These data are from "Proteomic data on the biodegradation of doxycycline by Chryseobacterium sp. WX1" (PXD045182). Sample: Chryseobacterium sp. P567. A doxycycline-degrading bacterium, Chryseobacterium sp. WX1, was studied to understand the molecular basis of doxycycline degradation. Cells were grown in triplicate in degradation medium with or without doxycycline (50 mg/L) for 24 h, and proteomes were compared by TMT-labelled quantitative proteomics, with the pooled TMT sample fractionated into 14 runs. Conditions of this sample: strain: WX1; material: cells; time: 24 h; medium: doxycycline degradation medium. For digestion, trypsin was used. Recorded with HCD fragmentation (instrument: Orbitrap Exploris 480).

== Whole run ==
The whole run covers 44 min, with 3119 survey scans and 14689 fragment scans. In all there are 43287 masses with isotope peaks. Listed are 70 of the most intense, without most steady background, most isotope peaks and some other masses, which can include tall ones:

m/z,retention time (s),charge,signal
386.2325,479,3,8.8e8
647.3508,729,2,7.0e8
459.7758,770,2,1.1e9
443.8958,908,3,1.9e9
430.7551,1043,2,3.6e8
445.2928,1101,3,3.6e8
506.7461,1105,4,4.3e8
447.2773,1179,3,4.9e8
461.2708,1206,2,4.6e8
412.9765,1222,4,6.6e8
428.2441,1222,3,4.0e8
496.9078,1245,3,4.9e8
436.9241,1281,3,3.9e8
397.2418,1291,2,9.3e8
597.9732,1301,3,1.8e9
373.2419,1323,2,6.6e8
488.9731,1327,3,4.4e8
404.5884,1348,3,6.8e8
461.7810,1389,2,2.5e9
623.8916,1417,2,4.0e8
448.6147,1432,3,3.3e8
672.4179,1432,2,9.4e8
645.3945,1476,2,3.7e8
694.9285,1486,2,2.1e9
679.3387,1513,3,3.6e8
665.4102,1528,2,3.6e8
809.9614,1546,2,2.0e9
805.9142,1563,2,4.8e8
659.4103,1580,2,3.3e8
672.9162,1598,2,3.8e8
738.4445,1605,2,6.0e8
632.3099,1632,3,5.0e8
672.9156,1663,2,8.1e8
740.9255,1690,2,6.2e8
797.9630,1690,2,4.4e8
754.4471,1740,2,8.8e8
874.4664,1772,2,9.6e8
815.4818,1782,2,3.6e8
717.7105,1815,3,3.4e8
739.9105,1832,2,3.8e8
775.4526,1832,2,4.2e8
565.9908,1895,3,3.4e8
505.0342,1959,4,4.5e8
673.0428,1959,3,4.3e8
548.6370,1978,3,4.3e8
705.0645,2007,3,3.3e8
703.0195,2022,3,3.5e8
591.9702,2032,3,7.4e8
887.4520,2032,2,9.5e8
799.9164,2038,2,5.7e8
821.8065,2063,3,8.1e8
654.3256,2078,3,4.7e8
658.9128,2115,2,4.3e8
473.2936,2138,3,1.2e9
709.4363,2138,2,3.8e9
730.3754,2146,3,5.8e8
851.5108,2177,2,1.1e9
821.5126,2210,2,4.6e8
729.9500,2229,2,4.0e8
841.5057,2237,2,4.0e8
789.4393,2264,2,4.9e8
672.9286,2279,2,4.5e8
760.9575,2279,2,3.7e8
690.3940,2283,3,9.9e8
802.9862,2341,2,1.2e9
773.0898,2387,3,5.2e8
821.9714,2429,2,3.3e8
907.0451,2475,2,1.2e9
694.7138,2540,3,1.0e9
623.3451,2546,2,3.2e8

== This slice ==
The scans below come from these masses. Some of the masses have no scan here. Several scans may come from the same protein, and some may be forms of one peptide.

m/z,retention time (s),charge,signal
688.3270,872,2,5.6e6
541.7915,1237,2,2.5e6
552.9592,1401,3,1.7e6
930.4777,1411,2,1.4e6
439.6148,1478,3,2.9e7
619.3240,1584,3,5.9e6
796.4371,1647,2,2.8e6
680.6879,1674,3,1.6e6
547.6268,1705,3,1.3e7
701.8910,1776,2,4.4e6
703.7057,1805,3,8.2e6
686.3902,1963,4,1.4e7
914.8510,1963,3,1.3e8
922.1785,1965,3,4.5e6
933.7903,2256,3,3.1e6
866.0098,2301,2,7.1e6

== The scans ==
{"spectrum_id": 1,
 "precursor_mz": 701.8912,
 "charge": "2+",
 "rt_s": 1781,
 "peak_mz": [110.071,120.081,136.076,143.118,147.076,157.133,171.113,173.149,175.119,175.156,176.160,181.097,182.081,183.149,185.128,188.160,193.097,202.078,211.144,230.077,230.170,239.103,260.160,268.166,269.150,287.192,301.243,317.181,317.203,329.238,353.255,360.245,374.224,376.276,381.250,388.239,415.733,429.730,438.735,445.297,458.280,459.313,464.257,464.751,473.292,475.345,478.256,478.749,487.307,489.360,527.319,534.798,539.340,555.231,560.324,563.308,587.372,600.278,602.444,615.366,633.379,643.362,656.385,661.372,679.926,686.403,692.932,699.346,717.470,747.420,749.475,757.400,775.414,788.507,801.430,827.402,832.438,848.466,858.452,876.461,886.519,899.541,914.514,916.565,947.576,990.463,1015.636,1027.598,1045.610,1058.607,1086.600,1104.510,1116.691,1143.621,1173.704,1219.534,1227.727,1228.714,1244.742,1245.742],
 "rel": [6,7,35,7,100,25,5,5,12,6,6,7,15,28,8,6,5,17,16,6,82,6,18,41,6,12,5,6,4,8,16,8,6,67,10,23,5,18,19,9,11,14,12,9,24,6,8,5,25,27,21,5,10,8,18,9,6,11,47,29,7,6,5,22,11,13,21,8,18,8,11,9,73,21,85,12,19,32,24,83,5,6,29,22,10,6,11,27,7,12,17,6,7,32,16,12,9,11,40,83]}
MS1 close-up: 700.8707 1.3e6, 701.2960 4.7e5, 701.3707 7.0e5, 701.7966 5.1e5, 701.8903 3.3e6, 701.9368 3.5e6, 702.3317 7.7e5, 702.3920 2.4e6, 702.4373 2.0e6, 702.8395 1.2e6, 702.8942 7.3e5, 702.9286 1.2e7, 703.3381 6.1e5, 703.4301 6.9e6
Ions assigned:
| m/z | ion |
|---|---|
| 147.076 | y1+ |
| 260.160 | y2+ |
| 317.181 | y3+ |
| 527.319 | y5+ |
| 317.203 | b1+ |
| 374.224 | b2+ |
| 473.292 | b3+ |
| 560.324 | b4+ |
| 661.372 | b5+ |
| 775.414 | b6+ |
| 876.461 | b7+ |
| 1086.600 | b9+ |
| 1143.621 | b10+ |
| 643.362 | b5-H2O+ |
| 757.400 | b6-H2O+ |
| 858.452 | b7-H2O+ |
| 445.297 | a3+ |
| 633.379 | a5+ |
| 747.420 | a6+ |
| 848.466 | a7+ |
| 1058.607 | a9+ |
| 268.166 | int. PLG |
| 381.250 | int. PLGL |
| 230.170 | intact tag |
Call: [TMT6plex]-SGVSTNTPLGLQ
Confidence: 0.99
Alternative assignments: none
Source protein: Uncharacterized protein (EG352_12300, A0A1Z3W4X7, Chryseobacterium indologenes)

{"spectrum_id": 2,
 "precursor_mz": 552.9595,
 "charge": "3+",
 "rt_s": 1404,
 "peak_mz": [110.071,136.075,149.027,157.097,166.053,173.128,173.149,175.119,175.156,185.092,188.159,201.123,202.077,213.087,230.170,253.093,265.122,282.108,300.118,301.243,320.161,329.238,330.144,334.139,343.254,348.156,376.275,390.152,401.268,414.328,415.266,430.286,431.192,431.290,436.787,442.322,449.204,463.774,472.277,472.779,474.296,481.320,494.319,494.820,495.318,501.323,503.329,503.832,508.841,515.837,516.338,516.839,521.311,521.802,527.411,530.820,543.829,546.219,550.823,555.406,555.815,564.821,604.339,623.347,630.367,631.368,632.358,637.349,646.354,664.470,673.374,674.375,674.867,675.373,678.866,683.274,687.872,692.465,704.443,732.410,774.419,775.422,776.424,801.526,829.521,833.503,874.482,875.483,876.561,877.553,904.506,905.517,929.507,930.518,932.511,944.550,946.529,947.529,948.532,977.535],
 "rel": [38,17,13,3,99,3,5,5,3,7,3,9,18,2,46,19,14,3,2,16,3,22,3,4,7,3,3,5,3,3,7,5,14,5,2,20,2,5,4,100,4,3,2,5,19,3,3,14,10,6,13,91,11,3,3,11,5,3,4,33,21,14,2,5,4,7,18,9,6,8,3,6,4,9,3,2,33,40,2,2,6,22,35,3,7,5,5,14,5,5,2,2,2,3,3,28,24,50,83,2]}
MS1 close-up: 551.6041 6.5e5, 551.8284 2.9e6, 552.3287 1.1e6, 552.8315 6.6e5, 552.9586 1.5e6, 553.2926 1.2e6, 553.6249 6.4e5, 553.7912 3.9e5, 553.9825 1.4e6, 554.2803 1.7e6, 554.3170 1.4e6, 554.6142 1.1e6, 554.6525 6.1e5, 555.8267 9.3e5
Ions assigned:
| m/z | ion |
|---|---|
| 166.053 | y1+ |
| 265.122 | y2+ |
| 343.254 | b1+ |
| 442.322 | b2+ |
| 555.406 | b3+ |
| 692.465 | b4+ |
| 829.521 | b5+ |
| 415.266 | b5++ |
| 944.550 | b6+ |
| 472.779 | b6++ |
| 564.821 | b8++ |
| 646.354 | b9++ |
| 201.123 | y2-CH4SO+ |
| 348.156 | y3-H2O+ |
| 463.774 | b6-H2O++ |
| 555.815 | b8-H2O++ |
| 637.349 | b9-H2O++ |
| 687.872 | b10-H2O++ |
| 414.328 | a2+ |
| 527.411 | a3+ |
| 664.470 | a4+ |
| 801.526 | a5+ |
| 282.108 | int. DPS-H2O |
| 300.118 | int. DPS |
| 390.152 | int. HHD |
| 449.204 | int. PSYT |
| 110.071 | imm. H |
| 136.075 | imm. Y |
| 230.170 | intact tag |
Call: [TMT6plex]-LVIHHDPSYTVM[Oxidation]
Confidence: 0.99
Alternative assignments: none
Source protein: Linear amide C-N hydrolase (EG352_09900, A0A5R9PIZ6, Chryseobacterium indologenes)

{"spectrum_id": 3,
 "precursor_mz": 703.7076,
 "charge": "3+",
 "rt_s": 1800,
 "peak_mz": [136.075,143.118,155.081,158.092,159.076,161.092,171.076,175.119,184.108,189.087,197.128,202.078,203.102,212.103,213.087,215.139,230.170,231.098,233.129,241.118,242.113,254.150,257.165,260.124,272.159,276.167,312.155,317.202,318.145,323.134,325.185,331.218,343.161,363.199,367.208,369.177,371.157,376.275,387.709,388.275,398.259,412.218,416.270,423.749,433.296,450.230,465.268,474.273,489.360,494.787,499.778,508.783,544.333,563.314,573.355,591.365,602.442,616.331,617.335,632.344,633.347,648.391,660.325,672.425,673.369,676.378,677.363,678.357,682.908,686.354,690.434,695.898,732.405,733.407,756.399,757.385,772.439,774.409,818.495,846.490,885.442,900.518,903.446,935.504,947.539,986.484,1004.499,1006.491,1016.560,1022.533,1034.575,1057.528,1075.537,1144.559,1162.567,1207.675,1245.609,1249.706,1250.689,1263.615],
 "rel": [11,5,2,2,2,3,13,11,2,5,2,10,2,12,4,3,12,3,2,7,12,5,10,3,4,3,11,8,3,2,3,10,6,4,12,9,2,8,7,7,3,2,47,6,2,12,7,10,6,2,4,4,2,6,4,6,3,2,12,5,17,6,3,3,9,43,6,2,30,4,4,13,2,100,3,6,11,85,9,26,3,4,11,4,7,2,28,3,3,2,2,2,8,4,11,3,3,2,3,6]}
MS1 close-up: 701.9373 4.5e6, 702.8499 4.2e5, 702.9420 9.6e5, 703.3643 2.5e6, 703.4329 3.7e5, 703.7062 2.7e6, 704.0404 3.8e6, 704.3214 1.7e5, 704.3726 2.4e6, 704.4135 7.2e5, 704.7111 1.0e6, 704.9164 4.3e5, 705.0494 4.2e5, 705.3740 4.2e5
Ions assigned:
| m/z | ion |
|---|---|
| 175.119 | y1+ |
| 276.167 | y2+ |
| 363.199 | y3+ |
| 450.230 | y4+ |
| 563.314 | y5+ |
| 677.363 | y6+ |
| 774.409 | y7+ |
| 387.709 | y7++ |
| 903.446 | y8+ |
| 1004.499 | y9+ |
| 1075.537 | y10+ |
| 1162.567 | y11+ |
| 1263.615 | y12+ |
| 317.202 | b1+ |
| 416.270 | b2+ |
| 733.407 | b5+ |
| 846.490 | b6+ |
| 947.539 | b7+ |
| 1034.575 | b8+ |
| 158.092 | y1-NH3+ |
| 660.325 | y6-NH3+ |
| 756.399 | y7-H2O+ |
| 757.385 | y7-NH3+ |
| 885.442 | y8-H2O+ |
| 986.484 | y9-H2O+ |
| 1057.528 | y10-H2O+ |
| 1144.559 | y11-H2O+ |
| 1245.609 | y12-H2O+ |
| 398.259 | b2-H2O+ |
| 1016.560 | b8-H2O+ |
| 388.275 | a2+ |
| 818.495 | a6+ |
| 159.076 | int. SA |
| 161.092 | int. TS-CO |
| 171.076 | int. TS-H2O |
| 184.108 | int. PN-CO |
| 189.087 | int. TS |
| 197.128 | int. VP |
| 203.102 | int. TE-CO |
| 212.103 | int. PN |
| 213.087 | int. TE-H2O |
| 215.139 | int. IT |
| 231.098 | int. TE |
| 242.113 | int. TSA-H2O |
| 254.150 | int. GIT-H2O |
| 260.124 | int. TSA |
| 272.159 | int. GIT |
| 318.145 | int. PYG |
| 325.185 | int. PNI |
| 412.218 | int. PNIS |
| 136.075 | imm. Y |
| 230.170 | intact tag |
Call: [TMT6plex]-SVPYGITSATEPNISSTR
Confidence: 0.99
Alternative assignments: none
Source protein: Linear amide C-N hydrolase (EG352_09900, A0A5R9PIZ6, Chryseobacterium indologenes)

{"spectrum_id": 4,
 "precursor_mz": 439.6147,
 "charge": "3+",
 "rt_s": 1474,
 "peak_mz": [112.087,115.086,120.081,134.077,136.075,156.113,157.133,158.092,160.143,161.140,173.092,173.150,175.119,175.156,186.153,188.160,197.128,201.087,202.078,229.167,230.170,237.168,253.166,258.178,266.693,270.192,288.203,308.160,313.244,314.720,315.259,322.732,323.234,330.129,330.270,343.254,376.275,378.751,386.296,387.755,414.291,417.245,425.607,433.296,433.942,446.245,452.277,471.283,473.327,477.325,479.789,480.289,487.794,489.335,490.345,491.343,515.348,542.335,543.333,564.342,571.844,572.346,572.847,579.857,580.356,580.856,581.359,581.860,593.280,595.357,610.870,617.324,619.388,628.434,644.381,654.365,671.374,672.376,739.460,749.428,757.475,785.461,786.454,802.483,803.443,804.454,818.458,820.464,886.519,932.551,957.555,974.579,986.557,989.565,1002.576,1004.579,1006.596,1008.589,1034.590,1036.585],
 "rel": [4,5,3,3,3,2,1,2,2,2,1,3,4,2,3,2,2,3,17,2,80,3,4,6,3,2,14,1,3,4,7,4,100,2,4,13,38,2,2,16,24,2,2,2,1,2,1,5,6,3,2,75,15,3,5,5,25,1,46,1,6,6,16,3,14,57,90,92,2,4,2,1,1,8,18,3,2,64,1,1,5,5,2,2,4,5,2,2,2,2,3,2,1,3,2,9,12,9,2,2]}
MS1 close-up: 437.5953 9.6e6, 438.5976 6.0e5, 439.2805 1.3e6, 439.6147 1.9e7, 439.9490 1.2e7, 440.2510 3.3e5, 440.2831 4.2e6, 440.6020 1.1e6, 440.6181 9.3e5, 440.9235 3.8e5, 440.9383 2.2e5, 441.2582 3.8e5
Ions assigned:
| m/z | ion |
|---|---|
| 376.275 | y1+ |
| 266.693 | y2++ |
| 323.234 | y3++ |
| 387.755 | y4++ |
| 452.277 | y5++ |
| 974.579 | y6+ |
| 487.794 | y6++ |
| 343.254 | b1+ |
| 414.291 | b2+ |
| 543.333 | b3+ |
| 672.376 | b4+ |
| 785.461 | b5+ |
| 471.283 | b6++ |
| 258.178 | y2-NH3++ |
| 628.434 | y3-NH3+ |
| 314.720 | y3-NH3++ |
| 757.475 | y4-NH3+ |
| 378.751 | y4-H2O++ |
| 886.519 | y5-NH3+ |
| 957.555 | y6-NH3+ |
| 654.365 | b4-H2O+ |
| 315.259 | a1+ |
| 386.296 | a2+ |
| 644.381 | a4+ |
| 433.942 | parent-NH3+++ |
| 330.129 | int. AEE |
| 112.087 | imm. R-NH3 |
| 230.170 | intact tag |
Call: [TMT6plex]-LAEELRK[TMT6plex]
Confidence: 0.50
Alternative assignments: [TMT6plex]-LAEEIRK[TMT6plex] (confidence 0.50)
These differ only by I and L, which have the same mass.
Source protein: Transcription elongation factor GreAB (EG352_11740, A0A1Z3W4N4, Chryseobacterium indologenes)

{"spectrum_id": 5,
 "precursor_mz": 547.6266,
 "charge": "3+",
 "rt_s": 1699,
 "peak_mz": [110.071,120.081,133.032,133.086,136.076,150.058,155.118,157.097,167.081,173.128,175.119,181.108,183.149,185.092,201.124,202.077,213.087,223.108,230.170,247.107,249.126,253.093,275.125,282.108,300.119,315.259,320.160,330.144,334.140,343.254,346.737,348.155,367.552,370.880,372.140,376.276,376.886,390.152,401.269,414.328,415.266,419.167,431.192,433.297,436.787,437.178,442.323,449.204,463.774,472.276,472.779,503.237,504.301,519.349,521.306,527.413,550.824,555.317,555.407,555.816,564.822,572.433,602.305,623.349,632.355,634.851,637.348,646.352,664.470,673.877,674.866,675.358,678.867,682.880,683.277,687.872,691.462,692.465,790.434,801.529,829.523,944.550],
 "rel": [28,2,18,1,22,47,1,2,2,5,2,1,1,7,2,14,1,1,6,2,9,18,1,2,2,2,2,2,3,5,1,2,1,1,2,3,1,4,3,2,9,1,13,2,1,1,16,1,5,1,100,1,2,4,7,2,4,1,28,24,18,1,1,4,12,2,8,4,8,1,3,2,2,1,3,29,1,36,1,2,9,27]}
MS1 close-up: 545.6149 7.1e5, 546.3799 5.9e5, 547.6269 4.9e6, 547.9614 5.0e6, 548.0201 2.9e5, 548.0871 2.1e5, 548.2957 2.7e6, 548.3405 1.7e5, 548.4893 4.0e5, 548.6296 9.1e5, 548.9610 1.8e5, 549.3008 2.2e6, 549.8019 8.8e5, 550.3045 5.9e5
Compared with scan 2, the neutral mass is about 16.00 Da lighter. The peaks in common include that scan's b3+, b4+, b5+, b5++, b6+, b6++, b8++ and b9++. Moved by the same mass: that scan's y1+ to 150.058, y2+ to 249.126.
Ions assigned:
| m/z | ion |
|---|---|
| 150.058 | y1+ |
| 249.126 | y2+ |
| 343.254 | b1+ |
| 442.323 | b2+ |
| 555.407 | b3+ |
| 692.465 | b4+ |
| 346.737 | b4++ |
| 829.523 | b5+ |
| 415.266 | b5++ |
| 944.550 | b6+ |
| 472.779 | b6++ |
| 521.306 | b7++ |
| 564.822 | b8++ |
| 646.352 | b9++ |
| 463.774 | b6-H2O++ |
| 555.816 | b8-H2O++ |
| 637.348 | b9-H2O++ |
| 687.872 | b10-H2O++ |
| 315.259 | a1+ |
| 414.328 | a2+ |
| 527.413 | a3+ |
| 664.470 | a4+ |
| 801.529 | a5+ |
| 157.097 | int. PS-CO |
| 167.081 | int. PS-H2O |
| 173.128 | int. TV-CO |
| 185.092 | int. PS |
| 201.124 | int. TV |
| 213.087 | int. DP |
| 253.093 | int. HD |
| 275.125 | int. HH |
| 282.108 | int. DPS-H2O |
| 300.119 | int. DPS |
| 330.144 | int. PSY-H2O |
| 348.155 | int. PSY |
| 390.152 | int. HHD |
| 437.178 | int. HDPS |
| 449.204 | int. PSYT |
| 503.237 | int. IHHD |
| 110.071 | imm. H |
| 136.076 | imm. Y |
| 230.170 | intact tag |
Call: [TMT6plex]-LVIHHDPSYTVM
Confidence: 0.99
Alternative assignments: none
Source protein: Linear amide C-N hydrolase (EG352_09900, A0A5R9PIZ6, Chryseobacterium indologenes)

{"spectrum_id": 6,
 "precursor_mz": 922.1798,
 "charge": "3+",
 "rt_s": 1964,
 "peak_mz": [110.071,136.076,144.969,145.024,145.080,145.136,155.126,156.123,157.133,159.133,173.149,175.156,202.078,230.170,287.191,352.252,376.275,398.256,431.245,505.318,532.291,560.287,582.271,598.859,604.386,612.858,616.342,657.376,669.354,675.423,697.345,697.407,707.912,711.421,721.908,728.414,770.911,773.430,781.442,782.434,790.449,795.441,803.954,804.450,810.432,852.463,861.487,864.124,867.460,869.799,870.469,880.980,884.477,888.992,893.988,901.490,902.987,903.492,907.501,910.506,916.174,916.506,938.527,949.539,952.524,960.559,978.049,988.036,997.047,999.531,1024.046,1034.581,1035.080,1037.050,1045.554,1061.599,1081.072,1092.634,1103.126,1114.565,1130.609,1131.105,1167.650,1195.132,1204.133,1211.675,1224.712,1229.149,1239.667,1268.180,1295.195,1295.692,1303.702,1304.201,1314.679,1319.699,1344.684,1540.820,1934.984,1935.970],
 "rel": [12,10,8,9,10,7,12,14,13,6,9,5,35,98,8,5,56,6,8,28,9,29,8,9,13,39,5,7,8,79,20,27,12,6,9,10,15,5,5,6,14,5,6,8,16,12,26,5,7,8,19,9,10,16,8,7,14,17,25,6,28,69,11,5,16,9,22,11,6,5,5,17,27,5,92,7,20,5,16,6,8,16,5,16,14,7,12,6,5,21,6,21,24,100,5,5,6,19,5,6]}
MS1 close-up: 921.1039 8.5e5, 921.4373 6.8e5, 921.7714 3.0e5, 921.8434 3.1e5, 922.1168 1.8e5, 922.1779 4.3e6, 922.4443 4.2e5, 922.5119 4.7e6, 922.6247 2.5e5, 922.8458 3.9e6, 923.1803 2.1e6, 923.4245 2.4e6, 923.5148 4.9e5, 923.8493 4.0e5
Ions assigned: -
Call: not identified

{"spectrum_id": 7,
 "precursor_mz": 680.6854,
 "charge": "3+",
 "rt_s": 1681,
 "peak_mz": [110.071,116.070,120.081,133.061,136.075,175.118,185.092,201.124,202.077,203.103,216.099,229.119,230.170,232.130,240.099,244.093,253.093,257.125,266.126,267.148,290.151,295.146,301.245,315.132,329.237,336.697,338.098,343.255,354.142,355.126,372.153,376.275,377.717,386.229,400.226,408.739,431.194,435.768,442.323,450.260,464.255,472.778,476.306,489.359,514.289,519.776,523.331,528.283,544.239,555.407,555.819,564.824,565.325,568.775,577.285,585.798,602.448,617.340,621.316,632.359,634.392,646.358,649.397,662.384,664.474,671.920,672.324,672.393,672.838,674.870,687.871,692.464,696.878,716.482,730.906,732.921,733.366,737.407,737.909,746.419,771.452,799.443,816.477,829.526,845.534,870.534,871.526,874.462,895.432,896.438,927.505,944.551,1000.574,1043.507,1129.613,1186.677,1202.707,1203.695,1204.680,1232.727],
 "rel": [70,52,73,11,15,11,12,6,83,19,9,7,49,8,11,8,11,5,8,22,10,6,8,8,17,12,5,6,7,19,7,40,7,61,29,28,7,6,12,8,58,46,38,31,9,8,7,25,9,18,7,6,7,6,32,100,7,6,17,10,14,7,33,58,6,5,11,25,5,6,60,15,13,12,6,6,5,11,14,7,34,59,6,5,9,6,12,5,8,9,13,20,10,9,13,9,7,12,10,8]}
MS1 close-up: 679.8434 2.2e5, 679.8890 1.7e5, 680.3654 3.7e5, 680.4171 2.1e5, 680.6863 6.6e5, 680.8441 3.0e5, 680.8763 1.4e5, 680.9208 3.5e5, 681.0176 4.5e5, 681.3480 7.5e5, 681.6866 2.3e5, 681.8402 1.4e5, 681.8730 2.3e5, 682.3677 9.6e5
Against scan 5, the neutral mass is about 399.18 Da heavier. The peaks in common include scan 5's b2+, b3+, b4+, b5+, b6+, b6++, b8++ and b9++.
Ions assigned:
| m/z | ion |
|---|---|
| 116.070 | y1+ |
| 203.103 | y2+ |
| 343.255 | b1+ |
| 442.323 | b2+ |
| 555.407 | b3+ |
| 692.464 | b4+ |
| 829.526 | b5+ |
| 944.551 | b6+ |
| 472.778 | b6++ |
| 564.824 | b8++ |
| 646.358 | b9++ |
| 696.878 | b10++ |
| 746.419 | b11++ |
| 185.092 | y2-H2O+ |
| 555.819 | b8-H2O++ |
| 687.871 | b10-H2O++ |
| 737.407 | b11-H2O++ |
| 664.474 | a4+ |
| 110.071 | imm. H |
| 136.075 | imm. Y |
| 230.170 | intact tag |
| 565.325 | b8++ isotope |
| 737.909 | b11-H2O++ isotope |
Call: [TMT6plex]-LVIHHDPSYTVMTNSP
Confidence: 0.99
Alternative assignments: none
Source protein: Linear amide C-N hydrolase (EG352_09900, A0A5R9PIZ6, Chryseobacterium indologenes)

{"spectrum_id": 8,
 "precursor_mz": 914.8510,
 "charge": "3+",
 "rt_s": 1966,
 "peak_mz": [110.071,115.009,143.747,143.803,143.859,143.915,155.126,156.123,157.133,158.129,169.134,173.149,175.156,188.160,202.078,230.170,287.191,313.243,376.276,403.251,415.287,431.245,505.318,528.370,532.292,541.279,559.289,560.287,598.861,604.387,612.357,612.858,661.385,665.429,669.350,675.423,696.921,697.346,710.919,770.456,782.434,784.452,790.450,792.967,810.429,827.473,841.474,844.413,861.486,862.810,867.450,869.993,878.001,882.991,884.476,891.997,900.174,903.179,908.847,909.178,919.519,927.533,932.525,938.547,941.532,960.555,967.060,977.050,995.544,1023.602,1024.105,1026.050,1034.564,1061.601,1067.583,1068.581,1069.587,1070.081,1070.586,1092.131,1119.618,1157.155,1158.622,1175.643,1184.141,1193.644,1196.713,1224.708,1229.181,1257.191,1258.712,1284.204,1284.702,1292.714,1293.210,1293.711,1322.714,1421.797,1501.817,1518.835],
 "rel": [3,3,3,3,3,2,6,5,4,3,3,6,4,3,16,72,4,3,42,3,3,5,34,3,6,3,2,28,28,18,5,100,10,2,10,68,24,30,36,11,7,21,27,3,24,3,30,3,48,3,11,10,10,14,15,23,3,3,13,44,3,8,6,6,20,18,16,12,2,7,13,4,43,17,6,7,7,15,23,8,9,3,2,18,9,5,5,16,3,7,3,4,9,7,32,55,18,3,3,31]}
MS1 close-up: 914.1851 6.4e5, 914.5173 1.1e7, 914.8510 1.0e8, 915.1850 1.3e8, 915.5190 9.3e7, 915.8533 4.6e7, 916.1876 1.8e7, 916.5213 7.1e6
Ions assigned:
| m/z | ion |
|---|---|
| 376.276 | y1+ |
| 505.318 | y2+ |
| 604.387 | y3+ |
| 675.423 | y4+ |
| 790.450 | y5+ |
| 861.486 | y6+ |
| 960.555 | y7+ |
| 1061.601 | y8+ |
| 1175.643 | y9+ |
| 1322.714 | y10+ |
| 1518.835 | y12+ |
| 938.547 | y13++ |
| 967.060 | y14++ |
| 1023.602 | y15++ |
| 1092.131 | y16++ |
| 287.191 | b1+ |
| 431.245 | b3+ |
| 560.287 | b4+ |
| 697.346 | b5+ |
| 810.429 | b6+ |
| 867.450 | b7+ |
| 1224.708 | b8+ |
| 612.858 | b8++ |
| 661.385 | b9++ |
| 710.919 | b10++ |
| 784.452 | b11++ |
| 841.474 | b12++ |
| 891.997 | b13++ |
| 941.532 | b14++ |
| 977.050 | b15++ |
| 1034.564 | b16++ |
| 1070.081 | b17++ |
| 1119.618 | b18++ |
| 1184.141 | b19++ |
| 1158.622 | y9-NH3+ |
| 1501.817 | y12-NH3+ |
| 882.991 | b13-H2O++ |
| 932.525 | b14-H2O++ |
| 1026.050 | b16-NH3++ |
| 403.251 | a3+ |
| 532.292 | a4+ |
| 669.350 | a5+ |
| 782.434 | a6+ |
| 1196.713 | a8+ |
| 908.847 | parent-H2O+++ |
| 909.178 | parent-NH3+++ |
| 415.287 | int. GK[TMT6plex] |
| 528.370 | int. LGK[TMT6plex] |
| 559.289 | int. PVFNT |
| 665.429 | int. HLGK[TMT6plex] |
| 110.071 | imm. H |
| 230.170 | intact tag |
| 1024.105 | y15++ isotope |
| 1070.586 | b17++ isotope |
Call: [TMT6plex]-GGSEHLGK[TMT6plex]PVFNTVADAVEK[TMT6plex]
Confidence: 0.99
Alternative assignments: none
Source protein: Succinate--CoA ligase [ADP-forming] subunit alpha (sucD, A0A1Z3W3T2, Chryseobacterium indologenes)

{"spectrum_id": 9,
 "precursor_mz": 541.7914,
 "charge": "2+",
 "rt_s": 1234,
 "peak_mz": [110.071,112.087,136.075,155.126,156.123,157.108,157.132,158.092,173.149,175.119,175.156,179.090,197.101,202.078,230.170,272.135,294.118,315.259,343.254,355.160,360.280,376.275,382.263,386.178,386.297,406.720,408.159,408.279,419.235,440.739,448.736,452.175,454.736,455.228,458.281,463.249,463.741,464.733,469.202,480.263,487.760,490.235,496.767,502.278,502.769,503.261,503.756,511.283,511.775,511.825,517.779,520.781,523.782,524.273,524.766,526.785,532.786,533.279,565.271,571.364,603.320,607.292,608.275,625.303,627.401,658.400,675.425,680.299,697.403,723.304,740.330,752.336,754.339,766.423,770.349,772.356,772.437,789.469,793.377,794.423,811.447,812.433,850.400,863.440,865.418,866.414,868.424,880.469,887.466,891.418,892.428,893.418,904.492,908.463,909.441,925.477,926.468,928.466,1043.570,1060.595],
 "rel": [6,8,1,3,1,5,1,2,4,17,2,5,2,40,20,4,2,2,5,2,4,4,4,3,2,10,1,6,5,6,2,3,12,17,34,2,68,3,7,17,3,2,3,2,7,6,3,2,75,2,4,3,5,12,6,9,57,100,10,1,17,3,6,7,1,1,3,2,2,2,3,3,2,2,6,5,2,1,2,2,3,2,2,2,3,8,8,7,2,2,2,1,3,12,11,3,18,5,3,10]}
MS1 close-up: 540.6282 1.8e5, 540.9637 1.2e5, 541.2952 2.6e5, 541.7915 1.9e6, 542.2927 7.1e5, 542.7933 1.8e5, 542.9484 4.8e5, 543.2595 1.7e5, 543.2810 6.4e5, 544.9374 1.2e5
Ions assigned:
| m/z | ion |
|---|---|
| 175.119 | y1+ |
| 490.235 | y4+ |
| 603.320 | y5+ |
| 740.330 | y6+ |
| 343.254 | b1+ |
| 480.263 | b2+ |
| 794.423 | b5+ |
| 908.463 | b6+ |
| 157.108 | y1-H2O+ |
| 158.092 | y1-NH3+ |
| 272.135 | y2-NH3+ |
| 386.178 | y3-NH3+ |
| 723.304 | y6-NH3+ |
| 315.259 | a1+ |
| 766.423 | a5+ |
| 880.469 | a6+ |
| 532.786 | parent-H2O++ |
| 533.279 | parent-NH3++ |
| 452.175 | int. D[Cation:Na]LSN |
| 112.087 | imm. R-NH3 |
| 230.170 | intact tag |
Call: [TMT6plex]-LDLSNNR with a sodium ion in place of a proton (+21.982 Da) (unlocalised)
Confidence: 0.70
Alternative assignments: none
Source protein: Linear amide C-N hydrolase (EG352_09900, A0A5R9PIZ6, Chryseobacterium indologenes), if the peptide is right

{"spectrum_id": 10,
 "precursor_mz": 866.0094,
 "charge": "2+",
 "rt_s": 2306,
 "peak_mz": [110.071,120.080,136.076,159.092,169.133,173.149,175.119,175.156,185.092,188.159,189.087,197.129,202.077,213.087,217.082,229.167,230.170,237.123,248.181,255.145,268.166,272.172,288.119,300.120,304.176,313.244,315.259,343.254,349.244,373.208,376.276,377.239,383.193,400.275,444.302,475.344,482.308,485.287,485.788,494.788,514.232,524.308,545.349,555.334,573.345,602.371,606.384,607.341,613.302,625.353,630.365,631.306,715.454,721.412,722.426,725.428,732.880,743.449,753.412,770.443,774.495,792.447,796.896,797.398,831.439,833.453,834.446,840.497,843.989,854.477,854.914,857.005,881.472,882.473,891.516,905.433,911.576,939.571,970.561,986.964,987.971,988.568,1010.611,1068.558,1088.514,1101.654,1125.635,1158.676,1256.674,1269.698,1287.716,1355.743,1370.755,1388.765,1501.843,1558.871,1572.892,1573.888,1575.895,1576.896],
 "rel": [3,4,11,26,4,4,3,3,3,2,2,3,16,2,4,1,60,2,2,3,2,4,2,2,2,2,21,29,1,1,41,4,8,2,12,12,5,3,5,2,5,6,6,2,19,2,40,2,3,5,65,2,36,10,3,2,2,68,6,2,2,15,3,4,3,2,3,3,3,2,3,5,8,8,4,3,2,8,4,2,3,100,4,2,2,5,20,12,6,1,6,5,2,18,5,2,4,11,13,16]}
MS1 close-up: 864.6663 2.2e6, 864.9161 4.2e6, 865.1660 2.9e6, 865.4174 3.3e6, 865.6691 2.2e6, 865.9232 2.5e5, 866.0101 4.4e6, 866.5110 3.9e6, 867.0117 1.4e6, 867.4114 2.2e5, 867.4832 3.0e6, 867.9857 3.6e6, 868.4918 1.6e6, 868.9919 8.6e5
Ions assigned:
| m/z | ion |
|---|---|
| 376.276 | y1+ |
| 475.344 | y2+ |
| 606.384 | y3+ |
| 721.412 | y4+ |
| 792.447 | y5+ |
| 891.516 | y6+ |
| 988.568 | y7+ |
| 494.788 | y7++ |
| 1101.654 | y8+ |
| 1158.676 | y9+ |
| 1287.716 | y10+ |
| 1388.765 | y11+ |
| 343.254 | b1+ |
| 444.302 | b2+ |
| 573.345 | b3+ |
| 630.365 | b4+ |
| 743.449 | b5+ |
| 840.497 | b6+ |
| 939.571 | b7+ |
| 1010.611 | b8+ |
| 1125.635 | b9+ |
| 1256.674 | b10+ |
| 1355.743 | b11+ |
| 970.561 | y7-H2O+ |
| 485.788 | y7-H2O++ |
| 1269.698 | y10-H2O+ |
| 1370.755 | y11-H2O+ |
| 555.334 | b3-H2O+ |
| 315.259 | a1+ |
| 545.349 | a3+ |
| 602.371 | a4+ |
| 715.454 | a5+ |
| 911.576 | a7+ |
| 857.005 | parent-H2O++ |
| 169.133 | int. PV-CO |
| 197.129 | int. PV |
| 268.166 | int. GIP |
| 288.119 | int. TEG |
| 383.193 | int. PVAD |
| 514.232 | int. PVADM |
| 613.302 | int. PVADMV |
| 230.170 | intact tag |
Call: [TMT6plex]-ITEGIPVADMVK[TMT6plex]
Confidence: 0.99
Alternative assignments: none
Source protein: Succinate--CoA ligase [ADP-forming] subunit alpha (sucD, A0A1Z3W3T2, Chryseobacterium indologenes)

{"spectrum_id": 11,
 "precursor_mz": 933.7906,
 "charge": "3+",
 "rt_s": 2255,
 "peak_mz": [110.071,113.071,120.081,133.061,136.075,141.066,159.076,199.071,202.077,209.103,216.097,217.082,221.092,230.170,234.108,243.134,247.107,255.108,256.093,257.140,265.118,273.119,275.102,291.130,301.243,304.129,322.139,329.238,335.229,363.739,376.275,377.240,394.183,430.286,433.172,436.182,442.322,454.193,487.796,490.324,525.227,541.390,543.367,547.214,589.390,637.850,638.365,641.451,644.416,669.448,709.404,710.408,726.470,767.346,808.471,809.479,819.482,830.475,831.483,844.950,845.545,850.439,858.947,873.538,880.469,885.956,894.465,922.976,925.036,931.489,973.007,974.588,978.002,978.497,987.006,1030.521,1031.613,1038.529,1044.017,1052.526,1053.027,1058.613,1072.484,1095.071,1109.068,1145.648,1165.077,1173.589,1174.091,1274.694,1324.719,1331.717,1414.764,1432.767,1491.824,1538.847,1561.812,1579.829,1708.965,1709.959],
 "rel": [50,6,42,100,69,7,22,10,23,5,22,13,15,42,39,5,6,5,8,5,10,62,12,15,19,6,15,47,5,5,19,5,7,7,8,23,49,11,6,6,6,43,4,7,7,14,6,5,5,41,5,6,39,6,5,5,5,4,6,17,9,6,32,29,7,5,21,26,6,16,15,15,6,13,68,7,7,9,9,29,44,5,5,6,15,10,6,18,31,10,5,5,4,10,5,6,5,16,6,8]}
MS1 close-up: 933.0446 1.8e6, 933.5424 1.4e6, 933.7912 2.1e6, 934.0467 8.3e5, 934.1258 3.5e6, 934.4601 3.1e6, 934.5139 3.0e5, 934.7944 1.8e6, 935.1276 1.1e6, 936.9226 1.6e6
Ions assigned:
| m/z | ion |
|---|---|
| 133.061 | y1+ |
| 234.108 | y2+ |
| 291.130 | y3+ |
| 454.193 | y4+ |
| 329.238 | b1+ |
| 442.322 | b2+ |
| 541.390 | b3+ |
| 669.448 | b4+ |
| 726.470 | b5+ |
| 873.538 | b6+ |
| 974.588 | b7+ |
| 1031.613 | b8+ |
| 1145.648 | b9+ |
| 1274.694 | b10+ |
| 1331.717 | b11+ |
| 1432.767 | b12+ |
| 1579.829 | b13+ |
| 858.947 | b14++ |
| 894.465 | b15++ |
| 922.976 | b16++ |
| 987.006 | b17++ |
| 1052.526 | b18++ |
| 1109.068 | b19++ |
| 1173.589 | b20++ |
| 216.097 | y2-H2O+ |
| 217.082 | y2-NH3+ |
| 273.119 | y3-H2O+ |
| 436.182 | y4-H2O+ |
| 1561.812 | b13-H2O+ |
| 850.439 | b14-NH3++ |
| 885.956 | b15-NH3++ |
| 978.002 | b17-H2O++ |
| 978.497 | b17-NH3++ |
| 1044.017 | b18-NH3++ |
| 1165.077 | b20-NH3++ |
| 301.243 | a1+ |
| 641.451 | a4+ |
| 845.545 | a6+ |
| 141.066 | int. TG-H2O |
| 159.076 | int. TG |
| 209.103 | int. HA |
| 221.092 | int. YG |
| 243.134 | int. IE |
| 304.129 | int. YGT-H2O |
| 322.139 | int. YGT |
| 394.183 | int. HAGQ |
| 110.071 | imm. H |
| 120.081 | imm. F |
| 136.075 | imm. Y |
| 230.170 | intact tag |
| 1053.027 | b18++ isotope |
| 1174.091 | b20++ isotope |
Call: [TMT6plex]-VIVQGFTGNEGTFHAGQMIEYGTN
Confidence: 0.99
Alternative assignments: none
Source protein: Succinate--CoA ligase [ADP-forming] subunit alpha (sucD, A0A1Z3W3T2, Chryseobacterium indologenes)

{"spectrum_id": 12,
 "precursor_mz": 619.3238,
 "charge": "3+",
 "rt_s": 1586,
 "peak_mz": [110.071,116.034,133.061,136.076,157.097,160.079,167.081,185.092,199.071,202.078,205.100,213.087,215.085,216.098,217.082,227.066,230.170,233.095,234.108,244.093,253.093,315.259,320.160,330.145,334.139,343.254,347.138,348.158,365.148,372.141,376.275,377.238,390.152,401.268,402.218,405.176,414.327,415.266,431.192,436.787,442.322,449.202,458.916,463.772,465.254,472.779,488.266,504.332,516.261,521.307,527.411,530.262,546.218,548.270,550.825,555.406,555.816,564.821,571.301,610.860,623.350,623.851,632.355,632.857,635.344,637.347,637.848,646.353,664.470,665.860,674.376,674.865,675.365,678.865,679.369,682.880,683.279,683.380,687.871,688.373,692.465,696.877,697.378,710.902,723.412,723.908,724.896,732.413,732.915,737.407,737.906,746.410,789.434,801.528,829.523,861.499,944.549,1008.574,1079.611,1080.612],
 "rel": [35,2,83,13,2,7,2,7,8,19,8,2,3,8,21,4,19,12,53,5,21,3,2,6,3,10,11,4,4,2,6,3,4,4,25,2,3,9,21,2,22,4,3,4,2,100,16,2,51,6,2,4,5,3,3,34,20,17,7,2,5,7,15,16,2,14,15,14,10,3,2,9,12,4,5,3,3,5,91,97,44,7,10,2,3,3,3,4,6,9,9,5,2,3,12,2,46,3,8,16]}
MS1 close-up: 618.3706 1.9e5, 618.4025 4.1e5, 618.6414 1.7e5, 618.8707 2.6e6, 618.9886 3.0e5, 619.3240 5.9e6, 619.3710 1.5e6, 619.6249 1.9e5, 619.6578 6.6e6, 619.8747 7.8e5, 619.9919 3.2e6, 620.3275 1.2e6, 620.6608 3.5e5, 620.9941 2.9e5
Against scan 7, this peptide measures about 184.08 Da lighter. Recurring here: scan 7's b4+, b5+, b6+, b6++, b8++, b9++, b10++ and b11++.
Ions assigned:
| m/z | ion |
|---|---|
| 133.061 | y1+ |
| 234.108 | y2+ |
| 365.148 | y3+ |
| 343.254 | b1+ |
| 442.322 | b2+ |
| 555.406 | b3+ |
| 692.465 | b4+ |
| 829.523 | b5+ |
| 415.266 | b5++ |
| 944.549 | b6+ |
| 472.779 | b6++ |
| 521.307 | b7++ |
| 564.821 | b8++ |
| 646.353 | b9++ |
| 696.877 | b10++ |
| 746.410 | b11++ |
| 116.034 | y1-NH3+ |
| 216.098 | y2-H2O+ |
| 217.082 | y2-NH3+ |
| 347.138 | y3-H2O+ |
| 463.772 | b6-H2O++ |
| 555.816 | b8-H2O++ |
| 637.347 | b9-H2O++ |
| 687.871 | b10-H2O++ |
| 737.407 | b11-H2O++ |
| 315.259 | a1+ |
| 414.327 | a2+ |
| 527.411 | a3+ |
| 664.470 | a4+ |
| 801.528 | a5+ |
| 157.097 | int. PS-CO |
| 167.081 | int. PS-H2O |
| 185.092 | int. PS |
| 205.100 | int. MT-CO |
| 213.087 | int. DP |
| 215.085 | int. MT-H2O |
| 233.095 | int. MT |
| 253.093 | int. HD |
| 390.152 | int. HHD |
| 449.202 | int. PSYT |
| 548.270 | int. PSYTV |
| 110.071 | imm. H |
| 136.076 | imm. Y |
| 230.170 | intact tag |
| 637.848 | b9-H2O++ isotope |
| 688.373 | b10-H2O++ isotope |
| 697.378 | b10++ isotope |
| 737.906 | b11-H2O++ isotope |
Call: [TMT6plex]-LVIHHDPSYTVMTN
Confidence: 0.99
Alternative assignments: none
Source protein: Linear amide C-N hydrolase (EG352_09900, A0A5R9PIZ6, Chryseobacterium indologenes)

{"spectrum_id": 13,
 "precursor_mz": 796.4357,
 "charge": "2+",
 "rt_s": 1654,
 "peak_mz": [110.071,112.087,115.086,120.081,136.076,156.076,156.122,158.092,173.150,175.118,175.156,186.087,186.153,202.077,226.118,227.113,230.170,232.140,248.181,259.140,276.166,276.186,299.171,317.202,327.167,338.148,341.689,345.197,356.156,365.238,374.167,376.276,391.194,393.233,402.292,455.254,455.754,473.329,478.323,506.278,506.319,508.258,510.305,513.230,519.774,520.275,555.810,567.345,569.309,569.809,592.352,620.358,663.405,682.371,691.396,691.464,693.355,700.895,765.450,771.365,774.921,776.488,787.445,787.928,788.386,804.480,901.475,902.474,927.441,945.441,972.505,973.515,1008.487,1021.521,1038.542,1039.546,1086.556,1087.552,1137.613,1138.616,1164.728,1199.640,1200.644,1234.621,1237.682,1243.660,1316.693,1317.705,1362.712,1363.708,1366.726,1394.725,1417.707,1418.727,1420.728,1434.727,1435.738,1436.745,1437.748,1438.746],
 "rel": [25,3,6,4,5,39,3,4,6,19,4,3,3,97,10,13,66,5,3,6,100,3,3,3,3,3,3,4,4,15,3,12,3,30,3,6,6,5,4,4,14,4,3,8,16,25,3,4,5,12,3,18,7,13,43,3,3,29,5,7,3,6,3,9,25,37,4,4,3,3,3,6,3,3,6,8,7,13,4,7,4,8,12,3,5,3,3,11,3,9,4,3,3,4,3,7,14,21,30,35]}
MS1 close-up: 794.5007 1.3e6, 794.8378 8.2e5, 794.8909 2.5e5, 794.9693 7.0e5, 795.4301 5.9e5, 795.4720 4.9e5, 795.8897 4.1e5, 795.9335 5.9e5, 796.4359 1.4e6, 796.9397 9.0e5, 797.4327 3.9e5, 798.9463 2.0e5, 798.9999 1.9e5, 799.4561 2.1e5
Ions assigned:
| m/z | ion |
|---|---|
| 175.118 | y1+ |
| 276.166 | y2+ |
| 391.194 | y3+ |
| 788.386 | y7+ |
| 901.475 | y8+ |
| 972.505 | y9+ |
| 1086.556 | y10+ |
| 1199.640 | y11+ |
| 393.233 | b1+ |
| 506.319 | b2+ |
| 620.358 | b3+ |
| 691.396 | b4+ |
| 804.480 | b5+ |
| 1316.693 | b10+ |
| 158.092 | y1-NH3+ |
| 259.140 | y2-NH3+ |
| 374.167 | y3-NH3+ |
| 771.365 | y7-NH3+ |
| 365.238 | a1+ |
| 478.323 | a2+ |
| 663.405 | a4+ |
| 776.488 | a5+ |
| 787.928 | parent-NH3++ |
| 299.171 | int. INA |
| 327.167 | int. PQT |
| 513.230 | int. PQTAD |
| 112.087 | imm. R-NH3 |
| 136.076 | imm. Y |
| 230.170 | intact tag |
| 902.474 | y8+ isotope |
Call: [TMT6plex]-YINAIPQTADTR
Confidence: 0.99
Alternative assignments: none
Source protein: Linear amide C-N hydrolase (EG352_09900, A0A5R9PIZ6, Chryseobacterium indologenes)

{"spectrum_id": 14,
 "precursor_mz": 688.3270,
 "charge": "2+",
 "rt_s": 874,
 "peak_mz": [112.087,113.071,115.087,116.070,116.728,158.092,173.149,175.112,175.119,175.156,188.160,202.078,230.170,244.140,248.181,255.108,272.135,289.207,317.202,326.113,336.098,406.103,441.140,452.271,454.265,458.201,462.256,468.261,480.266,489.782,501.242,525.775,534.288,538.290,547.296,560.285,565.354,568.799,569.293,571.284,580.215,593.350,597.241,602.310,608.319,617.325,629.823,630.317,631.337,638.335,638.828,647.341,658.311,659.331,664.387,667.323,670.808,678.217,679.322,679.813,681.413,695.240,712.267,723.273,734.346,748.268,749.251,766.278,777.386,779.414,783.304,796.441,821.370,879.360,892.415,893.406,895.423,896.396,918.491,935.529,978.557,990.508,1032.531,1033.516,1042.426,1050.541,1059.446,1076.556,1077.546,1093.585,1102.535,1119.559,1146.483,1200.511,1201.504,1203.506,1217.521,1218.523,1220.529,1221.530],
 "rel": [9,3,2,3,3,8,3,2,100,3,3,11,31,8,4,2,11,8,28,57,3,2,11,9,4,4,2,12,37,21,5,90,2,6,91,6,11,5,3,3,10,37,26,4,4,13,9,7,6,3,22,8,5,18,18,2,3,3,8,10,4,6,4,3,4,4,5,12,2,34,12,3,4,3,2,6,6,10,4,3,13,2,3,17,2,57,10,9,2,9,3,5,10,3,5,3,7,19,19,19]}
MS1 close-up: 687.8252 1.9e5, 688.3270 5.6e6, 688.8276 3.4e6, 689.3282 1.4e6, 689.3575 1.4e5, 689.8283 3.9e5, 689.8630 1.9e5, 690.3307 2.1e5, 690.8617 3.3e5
Ions assigned:
| m/z | ion |
|---|---|
| 175.119 | y1+ |
| 326.113 | y2+ |
| 441.140 | y3+ |
| 597.241 | y4+ |
| 712.267 | y5+ |
| 783.304 | y6+ |
| 896.396 | y7+ |
| 1059.446 | y8+ |
| 317.202 | b1+ |
| 480.266 | b2+ |
| 593.350 | b3+ |
| 664.387 | b4+ |
| 779.414 | b5+ |
| 468.261 | b6++ |
| 1050.541 | b7+ |
| 525.775 | b7++ |
| 158.092 | y1-NH3+ |
| 580.215 | y4-NH3+ |
| 695.240 | y5-NH3+ |
| 766.278 | y6-NH3+ |
| 879.360 | y7-NH3+ |
| 1042.426 | y8-NH3+ |
| 462.256 | b2-H2O+ |
| 918.491 | b6-NH3+ |
| 1032.531 | b7-H2O+ |
| 1033.516 | b7-NH3+ |
| 289.207 | a1+ |
| 452.271 | a2+ |
| 565.354 | a3+ |
| 679.322 | parent-H2O++ |
| 679.813 | parent-NH3++ |
| 244.140 | int. DR-CO |
| 272.135 | int. DR |
| 458.201 | int. ADRD |
| 112.087 | imm. R-NH3 |
| 230.170 | intact tag |
Call: [TMT6plex]-SYIADRDC[Trioxidation]R
Confidence: 0.90
Alternative assignments: none
Source protein: Succinate--CoA ligase [ADP-forming] subunit alpha (sucD, A0A1Z3W3T2, Chryseobacterium indologenes)

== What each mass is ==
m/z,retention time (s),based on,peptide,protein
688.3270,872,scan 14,[TMT6plex]-SYIADRDC[Trioxidation]R,sucD
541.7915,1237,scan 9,"[TMT6plex]-LDLSNNR plus a sodium ion in place of a proton (+21.982 Da), site not determined (uncertain)","Linear amide C-N hydrolase (A0A5R9PIZ6), if the peptide is right"
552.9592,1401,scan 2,[TMT6plex]-LVIHHDPSYTVM[Oxidation],Linear amide C-N hydrolase (A0A5R9PIZ6)
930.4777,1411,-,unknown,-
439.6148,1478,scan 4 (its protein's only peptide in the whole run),[TMT6plex]-LAEELRK[TMT6plex] (I or L uncertain),Transcription elongation factor GreAB (A0A1Z3W4N4) (rests on one peptide)
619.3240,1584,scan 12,[TMT6plex]-LVIHHDPSYTVMTN,Linear amide C-N hydrolase (A0A5R9PIZ6)
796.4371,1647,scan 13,[TMT6plex]-YINAIPQTADTR,Linear amide C-N hydrolase (A0A5R9PIZ6)
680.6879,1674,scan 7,[TMT6plex]-LVIHHDPSYTVMTNSP,Linear amide C-N hydrolase (A0A5R9PIZ6)
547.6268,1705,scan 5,[TMT6plex]-LVIHHDPSYTVM,Linear amide C-N hydrolase (A0A5R9PIZ6)
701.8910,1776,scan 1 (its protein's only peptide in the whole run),[TMT6plex]-SGVSTNTPLGLQ,Uncharacterized protein (A0A1Z3W4X7) (rests on one peptide)
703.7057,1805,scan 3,[TMT6plex]-SVPYGITSATEPNISSTR,Linear amide C-N hydrolase (A0A5R9PIZ6)
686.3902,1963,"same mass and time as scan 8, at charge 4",[TMT6plex]-GGSEHLGK[TMT6plex]PVFNTVADAVEK[TMT6plex],sucD
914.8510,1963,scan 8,[TMT6plex]-GGSEHLGK[TMT6plex]PVFNTVADAVEK[TMT6plex],sucD
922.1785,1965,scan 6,unknown,-
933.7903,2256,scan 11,[TMT6plex]-VIVQGFTGNEGTFHAGQMIEYGTN,sucD
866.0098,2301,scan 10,[TMT6plex]-ITEGIPVADMVK[TMT6plex],sucD

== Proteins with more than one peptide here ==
- Scans 2, 3, 5, 7, 12 and 13: 5 peptides of Linear amide C-N hydrolase (EG352_09900, A0A5R9PIZ6, Chryseobacterium indologenes). These scans cover residues 186-201, 238-249 and 263-280 of its 349 residues. Scan 9 may belong here too.
- Scans 8, 10, 11 and 14: 4 peptides of Succinate--CoA ligase [ADP-forming] subunit alpha (sucD, A0A1Z3W3T2, Chryseobacterium indologenes). These scans cover residues 11-34, 44-63, 96-107 and 110-118 of its 290 residues.